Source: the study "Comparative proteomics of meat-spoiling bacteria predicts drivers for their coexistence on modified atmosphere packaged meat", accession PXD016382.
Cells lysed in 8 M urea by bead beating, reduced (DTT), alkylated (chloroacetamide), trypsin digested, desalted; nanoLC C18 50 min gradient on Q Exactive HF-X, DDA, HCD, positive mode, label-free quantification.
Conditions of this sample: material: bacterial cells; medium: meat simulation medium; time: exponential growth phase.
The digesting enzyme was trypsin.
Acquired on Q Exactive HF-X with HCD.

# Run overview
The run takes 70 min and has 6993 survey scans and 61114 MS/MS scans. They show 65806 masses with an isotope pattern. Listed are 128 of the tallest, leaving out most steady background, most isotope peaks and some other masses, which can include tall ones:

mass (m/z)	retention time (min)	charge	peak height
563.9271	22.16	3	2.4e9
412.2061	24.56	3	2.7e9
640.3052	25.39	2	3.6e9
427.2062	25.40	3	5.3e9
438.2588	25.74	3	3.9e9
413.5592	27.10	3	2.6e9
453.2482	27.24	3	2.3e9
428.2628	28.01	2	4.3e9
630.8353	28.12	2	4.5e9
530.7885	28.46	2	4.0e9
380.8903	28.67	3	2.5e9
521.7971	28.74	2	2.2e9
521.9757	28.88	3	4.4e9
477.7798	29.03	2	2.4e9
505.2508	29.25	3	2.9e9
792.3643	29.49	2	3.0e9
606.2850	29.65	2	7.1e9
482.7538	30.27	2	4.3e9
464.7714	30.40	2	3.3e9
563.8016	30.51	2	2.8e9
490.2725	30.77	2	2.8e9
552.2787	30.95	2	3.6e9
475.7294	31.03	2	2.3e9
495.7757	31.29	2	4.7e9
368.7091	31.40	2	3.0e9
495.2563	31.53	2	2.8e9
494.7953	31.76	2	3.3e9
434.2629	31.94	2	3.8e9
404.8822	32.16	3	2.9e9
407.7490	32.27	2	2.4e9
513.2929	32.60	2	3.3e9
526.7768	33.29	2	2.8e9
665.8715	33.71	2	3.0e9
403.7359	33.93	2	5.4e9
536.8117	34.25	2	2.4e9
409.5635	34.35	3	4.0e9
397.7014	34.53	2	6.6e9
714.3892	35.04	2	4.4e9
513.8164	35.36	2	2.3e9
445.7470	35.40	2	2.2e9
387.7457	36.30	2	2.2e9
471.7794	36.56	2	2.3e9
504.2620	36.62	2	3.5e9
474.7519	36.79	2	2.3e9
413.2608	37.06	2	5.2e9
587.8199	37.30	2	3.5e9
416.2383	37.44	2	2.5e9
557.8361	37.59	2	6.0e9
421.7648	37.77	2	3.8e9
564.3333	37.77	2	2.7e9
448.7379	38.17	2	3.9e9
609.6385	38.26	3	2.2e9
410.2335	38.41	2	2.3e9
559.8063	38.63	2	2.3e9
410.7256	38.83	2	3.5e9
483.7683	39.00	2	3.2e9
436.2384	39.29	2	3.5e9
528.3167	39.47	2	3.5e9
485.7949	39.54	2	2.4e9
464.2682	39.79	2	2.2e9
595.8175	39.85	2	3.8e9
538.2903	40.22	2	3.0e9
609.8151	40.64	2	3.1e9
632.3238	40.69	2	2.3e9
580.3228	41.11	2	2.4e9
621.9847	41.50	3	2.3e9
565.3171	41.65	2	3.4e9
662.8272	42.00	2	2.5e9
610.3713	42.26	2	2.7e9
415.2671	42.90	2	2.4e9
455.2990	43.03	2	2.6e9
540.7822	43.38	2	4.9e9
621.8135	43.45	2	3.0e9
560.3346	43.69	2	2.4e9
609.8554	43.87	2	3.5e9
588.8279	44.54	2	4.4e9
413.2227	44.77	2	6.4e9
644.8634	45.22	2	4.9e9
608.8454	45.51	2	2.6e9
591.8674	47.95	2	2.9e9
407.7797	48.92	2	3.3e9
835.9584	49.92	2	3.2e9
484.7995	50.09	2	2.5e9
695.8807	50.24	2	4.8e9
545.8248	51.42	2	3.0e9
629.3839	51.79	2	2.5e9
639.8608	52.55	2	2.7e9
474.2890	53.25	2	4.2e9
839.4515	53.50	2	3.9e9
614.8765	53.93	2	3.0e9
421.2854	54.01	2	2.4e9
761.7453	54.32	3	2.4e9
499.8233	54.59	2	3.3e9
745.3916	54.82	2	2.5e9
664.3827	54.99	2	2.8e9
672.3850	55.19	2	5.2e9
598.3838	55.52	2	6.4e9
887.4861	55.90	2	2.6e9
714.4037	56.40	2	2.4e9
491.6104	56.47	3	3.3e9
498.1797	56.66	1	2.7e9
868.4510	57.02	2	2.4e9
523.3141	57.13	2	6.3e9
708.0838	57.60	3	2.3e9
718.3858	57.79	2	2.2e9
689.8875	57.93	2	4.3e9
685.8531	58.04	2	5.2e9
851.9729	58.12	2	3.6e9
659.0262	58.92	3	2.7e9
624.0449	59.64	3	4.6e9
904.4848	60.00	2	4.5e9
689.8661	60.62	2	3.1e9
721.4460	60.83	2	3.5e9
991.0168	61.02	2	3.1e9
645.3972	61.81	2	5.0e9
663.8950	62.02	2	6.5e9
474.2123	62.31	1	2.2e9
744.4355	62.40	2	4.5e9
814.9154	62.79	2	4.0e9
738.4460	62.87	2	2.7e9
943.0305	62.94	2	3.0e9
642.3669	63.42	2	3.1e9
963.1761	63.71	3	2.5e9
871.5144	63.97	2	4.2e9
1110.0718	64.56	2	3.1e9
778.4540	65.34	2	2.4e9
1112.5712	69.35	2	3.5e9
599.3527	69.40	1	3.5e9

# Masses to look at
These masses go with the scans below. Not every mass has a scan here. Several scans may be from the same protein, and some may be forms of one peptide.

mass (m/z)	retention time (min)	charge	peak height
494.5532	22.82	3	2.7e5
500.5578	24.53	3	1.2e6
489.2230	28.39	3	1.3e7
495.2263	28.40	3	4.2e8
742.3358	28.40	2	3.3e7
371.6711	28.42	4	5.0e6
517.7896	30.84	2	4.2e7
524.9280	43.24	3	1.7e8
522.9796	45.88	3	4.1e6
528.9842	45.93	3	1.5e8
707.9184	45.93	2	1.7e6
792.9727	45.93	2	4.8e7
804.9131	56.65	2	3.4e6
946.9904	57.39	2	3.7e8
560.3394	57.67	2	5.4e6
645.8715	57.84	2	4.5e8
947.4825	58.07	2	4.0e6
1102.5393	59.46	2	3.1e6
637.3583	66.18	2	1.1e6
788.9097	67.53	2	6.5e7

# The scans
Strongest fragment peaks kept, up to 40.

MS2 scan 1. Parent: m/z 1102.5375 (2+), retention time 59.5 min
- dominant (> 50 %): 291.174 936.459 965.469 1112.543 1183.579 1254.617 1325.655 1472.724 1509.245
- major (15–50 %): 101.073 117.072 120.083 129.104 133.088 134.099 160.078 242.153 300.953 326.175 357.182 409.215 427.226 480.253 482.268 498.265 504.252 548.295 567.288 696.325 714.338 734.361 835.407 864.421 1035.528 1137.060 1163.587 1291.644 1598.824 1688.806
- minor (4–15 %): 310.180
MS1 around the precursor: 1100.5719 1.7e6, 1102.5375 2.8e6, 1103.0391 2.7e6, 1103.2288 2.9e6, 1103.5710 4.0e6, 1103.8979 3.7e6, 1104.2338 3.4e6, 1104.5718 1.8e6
Interpretation: ETLTASEFAAAFTN[Ammonia-loss]GVETAYK [0.70]; something else [0.30]
Fragment ions: 120.083 [imm F], 129.104 [y1-18], 310.180 [y2], 326.175 [b3-18], 427.226 [b4-18], 482.268 [y4], 498.265 [b5-18], 714.338 [b7-18], 864.421 [y8], 965.469 [y9], 1112.543 [y10], 1183.579 [y11], 1254.617 [y12], 1325.655 [y13], 1472.724 [y14], 1688.806 [y16]

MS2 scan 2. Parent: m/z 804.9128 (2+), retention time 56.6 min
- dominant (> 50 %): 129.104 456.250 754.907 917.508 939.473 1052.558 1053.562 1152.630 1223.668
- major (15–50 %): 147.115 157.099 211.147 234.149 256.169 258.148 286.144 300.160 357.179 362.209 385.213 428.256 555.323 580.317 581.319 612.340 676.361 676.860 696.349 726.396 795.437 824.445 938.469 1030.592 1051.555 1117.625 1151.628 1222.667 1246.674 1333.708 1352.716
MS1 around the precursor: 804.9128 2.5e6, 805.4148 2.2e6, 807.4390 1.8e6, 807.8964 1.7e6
Interpretation: SSTSESIGELAEALSK [0.90]
Fragment ions: 129.104 [y1-18], 147.115 [y1], 234.149 [y2], 917.508 [y9], 1030.592 [y10], 1117.625 [y11], 1246.674 [y12], 1333.708 [y13]

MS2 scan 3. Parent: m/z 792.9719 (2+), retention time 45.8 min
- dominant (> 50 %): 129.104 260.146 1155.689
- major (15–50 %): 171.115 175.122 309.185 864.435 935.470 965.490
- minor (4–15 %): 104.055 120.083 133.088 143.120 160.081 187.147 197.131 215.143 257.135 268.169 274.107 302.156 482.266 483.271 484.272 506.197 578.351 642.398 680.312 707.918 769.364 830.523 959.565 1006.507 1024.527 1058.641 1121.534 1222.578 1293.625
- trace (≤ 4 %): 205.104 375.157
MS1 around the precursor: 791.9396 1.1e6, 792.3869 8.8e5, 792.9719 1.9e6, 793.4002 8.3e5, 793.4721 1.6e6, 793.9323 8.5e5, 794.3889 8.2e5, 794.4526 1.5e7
Interpretation: AVMKPVEGTILTVAR [0.99]
Fragment ions: 104.055 [imm M], 143.120 [a2], 171.115 [b2], 175.122 [y1], 302.156 [b3], 578.351 [y11^2], 642.398 [y12^2], 707.918 [y13^2], 830.523 [y8], 959.565 [y9], 1058.641 [y10], 1155.689 [y11]

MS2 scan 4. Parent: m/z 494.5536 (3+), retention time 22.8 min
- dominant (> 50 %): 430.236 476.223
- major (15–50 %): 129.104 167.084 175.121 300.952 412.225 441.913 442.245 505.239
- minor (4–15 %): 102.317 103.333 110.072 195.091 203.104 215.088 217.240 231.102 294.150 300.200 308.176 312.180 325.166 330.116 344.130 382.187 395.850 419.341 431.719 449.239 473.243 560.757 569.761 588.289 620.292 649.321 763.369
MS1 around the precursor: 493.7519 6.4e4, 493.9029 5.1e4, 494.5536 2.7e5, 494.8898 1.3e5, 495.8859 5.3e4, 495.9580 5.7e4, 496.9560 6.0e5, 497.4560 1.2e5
Interpretation: [Gln->pyro-Glu]-QMTEM[Oxidation]VNAEHHR [0.99]
Fragment ions: 110.072 [imm H], 175.121 [y1], 215.088 [a2], 312.180 [y2], 325.166 [y5^2], 344.130 [b3], 382.187 [y6^2], 431.719 [y7^2], 449.239 [y3], 473.243 [y8-64^2], 505.239 [y8^2], 560.757 [y9-18^2], 569.761 [y9^2], 588.289 [y10-64^2], 620.292 [y10^2], 649.321 [y5], 763.369 [y6]

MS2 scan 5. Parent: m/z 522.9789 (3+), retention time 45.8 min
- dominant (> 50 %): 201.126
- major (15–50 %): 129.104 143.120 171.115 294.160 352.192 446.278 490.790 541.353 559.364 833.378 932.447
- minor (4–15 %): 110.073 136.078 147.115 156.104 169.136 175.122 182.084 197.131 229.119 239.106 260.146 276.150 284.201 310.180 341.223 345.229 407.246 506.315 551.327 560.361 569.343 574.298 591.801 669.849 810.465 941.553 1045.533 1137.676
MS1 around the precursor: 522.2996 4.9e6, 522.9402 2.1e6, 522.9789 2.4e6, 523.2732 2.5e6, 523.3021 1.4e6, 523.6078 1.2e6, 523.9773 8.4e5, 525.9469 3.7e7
Interpretation: none found

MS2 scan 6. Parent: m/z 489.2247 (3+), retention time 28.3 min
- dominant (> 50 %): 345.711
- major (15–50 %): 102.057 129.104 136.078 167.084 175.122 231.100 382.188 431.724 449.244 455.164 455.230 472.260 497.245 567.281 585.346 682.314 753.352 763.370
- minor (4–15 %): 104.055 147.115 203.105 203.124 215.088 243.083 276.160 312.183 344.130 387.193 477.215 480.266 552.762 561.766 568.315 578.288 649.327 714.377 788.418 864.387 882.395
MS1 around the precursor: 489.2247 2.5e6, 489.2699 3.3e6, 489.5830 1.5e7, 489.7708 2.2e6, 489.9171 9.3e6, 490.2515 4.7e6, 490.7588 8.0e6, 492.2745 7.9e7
Relative to scan 4, this peptide measures about 15.99 Da lighter. The peaks in common include that scan's b3, y1, y2, y3, y5, y6, y6^2 and y7^2. Shifted by that mass, divided by the ion's charge: scan 4's y8^2 to 497.245, y9^2 to 561.766.
Interpretation: [Gln->pyro-Glu]-QMTEMVNAEHHR [0.99]
Fragment ions: 102.057 [imm E], 104.055 [imm M], 175.122 [y1], 215.088 [a2], 243.083 [b2], 312.183 [y2], 344.130 [b3], 382.188 [y6^2], 431.724 [y7^2], 449.244 [y3], 455.164 [b4-18], 497.245 [y8^2], 552.762 [y9-18^2], 561.766 [y9^2], 578.288 [y4], 649.327 [y5], 763.370 [y6]

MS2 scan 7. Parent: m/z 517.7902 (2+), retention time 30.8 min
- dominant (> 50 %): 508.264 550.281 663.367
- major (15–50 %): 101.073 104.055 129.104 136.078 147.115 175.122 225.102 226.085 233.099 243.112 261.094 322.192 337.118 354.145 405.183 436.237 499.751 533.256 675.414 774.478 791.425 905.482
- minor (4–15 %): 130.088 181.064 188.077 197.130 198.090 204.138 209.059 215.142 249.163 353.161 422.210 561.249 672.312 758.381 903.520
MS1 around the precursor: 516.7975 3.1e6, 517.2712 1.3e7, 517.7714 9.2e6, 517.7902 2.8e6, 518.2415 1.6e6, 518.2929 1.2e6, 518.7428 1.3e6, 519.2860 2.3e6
Interpretation: MEVTKLEGK [0.99]
Fragment ions: 104.055 [imm M], 129.104 [y1-18], 130.088 [y1-17], 147.115 [y1], 204.138 [y2], 233.099 [a2], 261.094 [b2], 675.414 [y6], 774.478 [y7], 903.520 [y8]

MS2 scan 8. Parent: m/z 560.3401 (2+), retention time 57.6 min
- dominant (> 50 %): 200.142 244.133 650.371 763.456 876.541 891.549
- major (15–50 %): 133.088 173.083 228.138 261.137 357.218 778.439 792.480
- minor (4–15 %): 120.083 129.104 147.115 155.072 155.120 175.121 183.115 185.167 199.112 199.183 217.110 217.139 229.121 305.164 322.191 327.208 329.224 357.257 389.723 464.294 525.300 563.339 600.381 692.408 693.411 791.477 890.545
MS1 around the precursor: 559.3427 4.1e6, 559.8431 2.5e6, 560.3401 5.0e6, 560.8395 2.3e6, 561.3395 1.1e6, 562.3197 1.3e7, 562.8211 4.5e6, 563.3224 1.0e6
Interpretation: SGVILSQLFR [0.90]; SGVILSQIFR [0.10]
Fragment ions under the best match: 120.083 [imm F], 175.121 [y1], 244.133 [b3], 305.164 [y2-17], 322.191 [y2], 329.224 [a4], 357.218 [b4], 563.339 [y4], 650.371 [y5], 763.456 [y6], 876.541 [y7]

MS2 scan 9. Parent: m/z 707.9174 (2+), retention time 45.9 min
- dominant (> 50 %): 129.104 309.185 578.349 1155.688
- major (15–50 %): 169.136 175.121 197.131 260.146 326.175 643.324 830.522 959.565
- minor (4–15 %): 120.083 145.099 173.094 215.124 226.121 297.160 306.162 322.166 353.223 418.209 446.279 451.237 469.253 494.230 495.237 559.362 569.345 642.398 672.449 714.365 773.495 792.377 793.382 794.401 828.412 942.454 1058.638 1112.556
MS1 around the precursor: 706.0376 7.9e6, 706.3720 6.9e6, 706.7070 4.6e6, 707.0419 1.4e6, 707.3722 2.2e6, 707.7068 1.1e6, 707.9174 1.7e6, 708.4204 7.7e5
Relative to scan 3, this peptide measures about 170.11 Da lighter. The two peak together, so the shorter may have broken off the longer in the ion source. Recurring here: that scan's y1, y8, y9, y10, y11, y11^2 and y12^2.
Interpretation: MKPVEGTILTVAR [0.99]
Fragment ions: 169.136 [internal-PV-28], 175.121 [y1], 197.131 [internal-PV], 260.146 [b2], 326.175 [internal-PVE], 446.279 [y4], 559.362 [y5], 569.345 [y11-18^2], 578.349 [y11^2], 642.398 [y12^2], 672.449 [y6], 773.495 [y7], 830.522 [y8], 959.565 [y9], 1058.638 [y10], 1155.688 [y11]

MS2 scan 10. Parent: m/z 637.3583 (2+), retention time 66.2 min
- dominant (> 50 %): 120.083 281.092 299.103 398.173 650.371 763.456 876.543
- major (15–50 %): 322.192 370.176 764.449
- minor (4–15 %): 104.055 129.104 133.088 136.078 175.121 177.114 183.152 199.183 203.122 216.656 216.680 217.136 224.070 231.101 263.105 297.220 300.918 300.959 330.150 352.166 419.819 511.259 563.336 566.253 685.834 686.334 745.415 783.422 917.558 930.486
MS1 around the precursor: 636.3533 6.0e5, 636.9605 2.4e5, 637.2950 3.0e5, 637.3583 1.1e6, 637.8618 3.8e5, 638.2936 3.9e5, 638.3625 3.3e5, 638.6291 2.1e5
Compared with scan 8, the neutral mass is about 154.04 Da heavier. Shared peaks include scan 8's y1, y2, y4, y5, y6 and y7. Shifted by that mass: scan 8's b3 to 398.173 (b5 here), b4 to 511.259 (b6 here).
Interpretation: GN[Ammonia-loss]SGVILSQLFR [0.70]; GN[Ammonia-loss]SGVILSQIFR [0.05]; something else [0.25]
Fragment ions under the best match: 120.083 [imm F], 175.121 [y1], 224.070 [b3-18], 281.092 [b4-18], 299.103 [b4], 322.192 [y2], 370.176 [a5], 398.173 [b5], 511.259 [b6], 563.336 [y4], 650.371 [y5], 763.456 [y6], 876.543 [y7]

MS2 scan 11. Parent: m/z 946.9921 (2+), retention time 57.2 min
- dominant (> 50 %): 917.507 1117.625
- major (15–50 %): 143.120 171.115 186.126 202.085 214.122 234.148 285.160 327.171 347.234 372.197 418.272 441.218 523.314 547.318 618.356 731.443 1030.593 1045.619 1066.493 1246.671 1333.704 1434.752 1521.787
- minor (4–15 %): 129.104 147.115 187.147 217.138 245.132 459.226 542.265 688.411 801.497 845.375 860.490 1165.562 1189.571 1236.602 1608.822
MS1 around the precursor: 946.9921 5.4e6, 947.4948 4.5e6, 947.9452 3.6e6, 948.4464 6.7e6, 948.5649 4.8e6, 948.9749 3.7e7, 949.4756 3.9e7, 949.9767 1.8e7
Against scan 2, the neutral mass is about 284.16 Da heavier. Recurring here: that scan's y1, y2, y9, y10, y11, y12 and y13.
Interpretation: AVNSSTSESIGELAEALSK [0.99]
Fragment ions: 129.104 [y1-18], 143.120 [a2], 147.115 [y1], 171.115 [b2], 186.126 [internal-VN-28], 202.085 [internal-NS], 214.122 [internal-VN], 234.148 [y2], 285.160 [b3], 347.234 [y3], 372.197 [b4], 418.272 [y4], 441.218 [b5-18], 459.226 [b5], 542.265 [b6-18], 547.318 [y5], 618.356 [y6], 731.443 [y7], 845.375 [b9-18], 860.490 [y8], 917.507 [y9], 1030.593 [y10], 1117.625 [y11], 1246.671 [y12], 1333.704 [y13], 1434.752 [y14], 1521.787 [y15], 1608.822 [y16]

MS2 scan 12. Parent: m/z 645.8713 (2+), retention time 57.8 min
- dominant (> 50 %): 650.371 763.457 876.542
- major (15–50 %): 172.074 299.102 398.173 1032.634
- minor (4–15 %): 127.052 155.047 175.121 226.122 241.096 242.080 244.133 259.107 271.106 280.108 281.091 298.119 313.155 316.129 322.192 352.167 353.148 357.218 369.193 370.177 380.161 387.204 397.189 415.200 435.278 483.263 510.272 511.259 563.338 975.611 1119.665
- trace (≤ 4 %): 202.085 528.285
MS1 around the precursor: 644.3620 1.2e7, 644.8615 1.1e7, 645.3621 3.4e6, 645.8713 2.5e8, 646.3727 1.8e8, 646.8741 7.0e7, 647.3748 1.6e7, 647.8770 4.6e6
Compared with scan 8, the neutral mass is about 171.06 Da heavier. The peaks in common include that scan's y1, y2, y4, y5, y6 and y7. Shifted by that mass: that scan's b3 to 415.200 (b5 here), b4 to 528.285 (b6 here).
Interpretation: GNSGVILSQLFR [0.95]; GNSGVILSQIFR [0.05]
Fragment ions under the best match: 155.047 [b2-17], 172.074 [b2], 175.121 [y1], 202.085 [internal-NS], 226.122 [internal-SGV-18], 241.096 [b3-18], 242.080 [b3-17], 244.133 [internal-SGV], 259.107 [b3], 298.119 [b4-18], 299.102 [b4-17], 316.129 [b4], 322.192 [y2], 357.218 [internal-SGVI], 387.204 [a5], 397.189 [b5-18], 398.173 [b5-17], 415.200 [b5], 435.278 [y3], 510.272 [b6-18], 511.259 [b6-17], 528.285 [b6], 563.338 [y4], 650.371 [y5], 763.457 [y6], 876.542 [y7], 975.611 [y8], 1032.634 [y9], 1119.665 [y10]

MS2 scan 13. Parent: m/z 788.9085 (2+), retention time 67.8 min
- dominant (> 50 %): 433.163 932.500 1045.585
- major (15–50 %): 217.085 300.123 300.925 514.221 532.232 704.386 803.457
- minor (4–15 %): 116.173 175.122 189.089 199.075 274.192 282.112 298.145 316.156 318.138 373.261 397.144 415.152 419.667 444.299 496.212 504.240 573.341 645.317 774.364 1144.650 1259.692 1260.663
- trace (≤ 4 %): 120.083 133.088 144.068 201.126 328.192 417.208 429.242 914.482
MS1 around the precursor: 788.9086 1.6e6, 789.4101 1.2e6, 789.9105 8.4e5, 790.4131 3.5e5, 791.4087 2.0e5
Interpretation: DTTDVIEVMEAVVR [0.99]
Fragment ions: 175.122 [y1], 189.089 [a2], 199.075 [b2-18], 217.085 [b2], 274.192 [y2], 298.145 [internal-TDV-18], 300.123 [b3-18], 316.156 [internal-TDV], 318.138 [b3], 328.192 [internal-DVI], 373.261 [y3], 415.152 [b4-18], 429.242 [internal-TDVI], 433.163 [b4], 444.299 [y4], 504.240 [a5], 514.221 [b5-18], 532.232 [b5], 573.341 [y5], 645.317 [b6], 704.386 [y6], 774.364 [b7], 803.457 [y7], 914.482 [y8-18], 932.500 [y8], 1045.585 [y9], 1144.650 [y10], 1259.692 [y11]

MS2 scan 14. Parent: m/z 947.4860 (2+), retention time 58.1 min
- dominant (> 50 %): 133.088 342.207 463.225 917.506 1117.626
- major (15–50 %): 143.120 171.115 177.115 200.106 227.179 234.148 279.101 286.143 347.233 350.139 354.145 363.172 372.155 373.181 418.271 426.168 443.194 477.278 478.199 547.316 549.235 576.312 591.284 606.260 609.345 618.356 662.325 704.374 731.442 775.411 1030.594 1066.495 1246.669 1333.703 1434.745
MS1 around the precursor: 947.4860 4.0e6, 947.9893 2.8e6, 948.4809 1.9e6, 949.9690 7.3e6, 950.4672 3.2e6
Against scan 11, the neutral mass is about 0.99 Da heavier. Recurring here: scan 11's y6, y7, y9, y10, y11, y12, y13 and y14. Shifted by that mass: scan 11's b3 to 286.143, b4 to 373.181.
Interpretation: AVN[Deamidated]SSTSESIGELAEALSK [0.98]
Fragment ions: 143.120 [a2], 171.115 [b2], 234.148 [y2], 286.143 [b3], 347.233 [y3], 373.181 [b4], 418.271 [y4], 547.316 [y5], 618.356 [y6], 731.442 [y7], 917.506 [y9], 1030.594 [y10], 1117.626 [y11], 1246.669 [y12], 1333.703 [y13], 1434.745 [y14]

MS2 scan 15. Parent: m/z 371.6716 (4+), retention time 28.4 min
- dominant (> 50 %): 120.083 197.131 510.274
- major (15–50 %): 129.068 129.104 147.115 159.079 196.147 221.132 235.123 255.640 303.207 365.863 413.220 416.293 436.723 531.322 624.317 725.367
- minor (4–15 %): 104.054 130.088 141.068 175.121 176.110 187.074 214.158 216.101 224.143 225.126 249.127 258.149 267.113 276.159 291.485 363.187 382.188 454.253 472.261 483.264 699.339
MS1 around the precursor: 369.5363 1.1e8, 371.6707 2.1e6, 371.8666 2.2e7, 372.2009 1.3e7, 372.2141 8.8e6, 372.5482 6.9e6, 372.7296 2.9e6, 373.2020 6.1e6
Interpretation: EMTEMVNAEHHR [0.90]
Fragment ions: 104.054 [imm M], 175.121 [y1], 225.126 [y3^2], 382.188 [y6^2]

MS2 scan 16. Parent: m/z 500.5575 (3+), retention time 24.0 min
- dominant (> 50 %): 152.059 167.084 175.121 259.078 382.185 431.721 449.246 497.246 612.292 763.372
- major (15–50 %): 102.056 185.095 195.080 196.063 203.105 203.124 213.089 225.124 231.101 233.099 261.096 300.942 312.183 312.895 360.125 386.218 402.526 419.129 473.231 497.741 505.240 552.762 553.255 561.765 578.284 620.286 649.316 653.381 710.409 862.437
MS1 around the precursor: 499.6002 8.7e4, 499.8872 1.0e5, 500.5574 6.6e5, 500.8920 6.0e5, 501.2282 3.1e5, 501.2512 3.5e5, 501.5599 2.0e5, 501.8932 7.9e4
Relative to scan 15, the neutral mass is about 15.99 Da heavier. Recurring here: that scan's y1, y3^2 and y6^2.
Interpretation: EM[Oxidation]TEMVNAEHHR [0.99]
Fragment ions: 102.056 [a1], 175.121 [y1], 203.105 [internal-TE-28], 213.089 [b2-64], 225.124 [y3^2], 231.101 [internal-TE], 233.099 [internal-EM-28], 259.078 [b2-18], 261.096 [internal-EM], 312.183 [y2], 360.125 [b3-18], 382.185 [y6^2], 431.721 [y7^2], 449.246 [y3], 497.246 [y8^2], 552.762 [y9-18^2], 553.255 [y9-17^2], 561.765 [y9^2], 578.284 [y4], 612.292 [y10^2], 649.316 [y5], 763.372 [y6], 862.437 [y7]

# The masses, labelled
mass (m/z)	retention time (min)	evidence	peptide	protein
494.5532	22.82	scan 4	[Gln->pyro-Glu]-QMTEM[Oxidation]VNAEHHR	a variant or close relative of DhaL domain-containing protein (A0A2R8A0M3)
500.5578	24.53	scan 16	EM[Oxidation]TEMVNAEHHR	DhaL domain-containing protein (A0A2R8A0M3)
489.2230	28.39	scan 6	[Gln->pyro-Glu]-QMTEMVNAEHHR	a variant or close relative of DhaL domain-containing protein (A0A2R8A0M3)
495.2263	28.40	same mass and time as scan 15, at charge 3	EMTEMVNAEHHR	DhaL domain-containing protein (A0A2R8A0M3)
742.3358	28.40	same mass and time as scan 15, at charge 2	EMTEMVNAEHHR	DhaL domain-containing protein (A0A2R8A0M3)
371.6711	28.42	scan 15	EMTEMVNAEHHR	DhaL domain-containing protein (A0A2R8A0M3)
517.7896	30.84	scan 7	MEVTKLEGK	DhaL domain-containing protein (A0A2R8A0M3)
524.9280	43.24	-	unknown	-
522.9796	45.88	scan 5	unknown	-
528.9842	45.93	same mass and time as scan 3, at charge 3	AVMKPVEGTILTVAR	DhaL domain-containing protein (A0A2R8A0M3)
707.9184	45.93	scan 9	MKPVEGTILTVAR	DhaL domain-containing protein (A0A2R8A0M3)
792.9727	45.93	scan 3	AVMKPVEGTILTVAR	DhaL domain-containing protein (A0A2R8A0M3)
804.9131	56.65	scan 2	SSTSESIGELAEALSK	DhaL domain-containing protein (A0A2R8A0M3)
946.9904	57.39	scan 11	AVNSSTSESIGELAEALSK	DhaL domain-containing protein (A0A2R8A0M3)
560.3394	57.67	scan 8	SGVILSQLFR	DhaL domain-containing protein (A0A2R8A0M3)
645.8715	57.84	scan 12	GNSGVILSQLFR	DhaL domain-containing protein (A0A2R8A0M3)
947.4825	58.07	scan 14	AVN[Deamidated]SSTSESIGELAEALSK	DhaL domain-containing protein (A0A2R8A0M3)
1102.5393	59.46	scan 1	ETLTASEFAAAFTN[Ammonia-loss]GVETAYK (uncertain)	DhaL domain-containing protein (A0A2R8A0M3), if the peptide is right
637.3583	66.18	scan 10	GN[Ammonia-loss]SGVILSQLFR (uncertain)	DhaL domain-containing protein (A0A2R8A0M3), if the peptide is right
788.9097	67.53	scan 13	DTTDVIEVMEAVVR	DhaL domain-containing protein (A0A2R8A0M3)

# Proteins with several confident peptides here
- Scans 2, 3, 4, 6, 7, 8, 9, 11, 12, 13, 14, 15 and 16: 10 peptides of DhaL domain-containing protein (CKN69_10815, A0A2R8A0M3) or of its close relatives. Scans 1 and 10 may belong here too.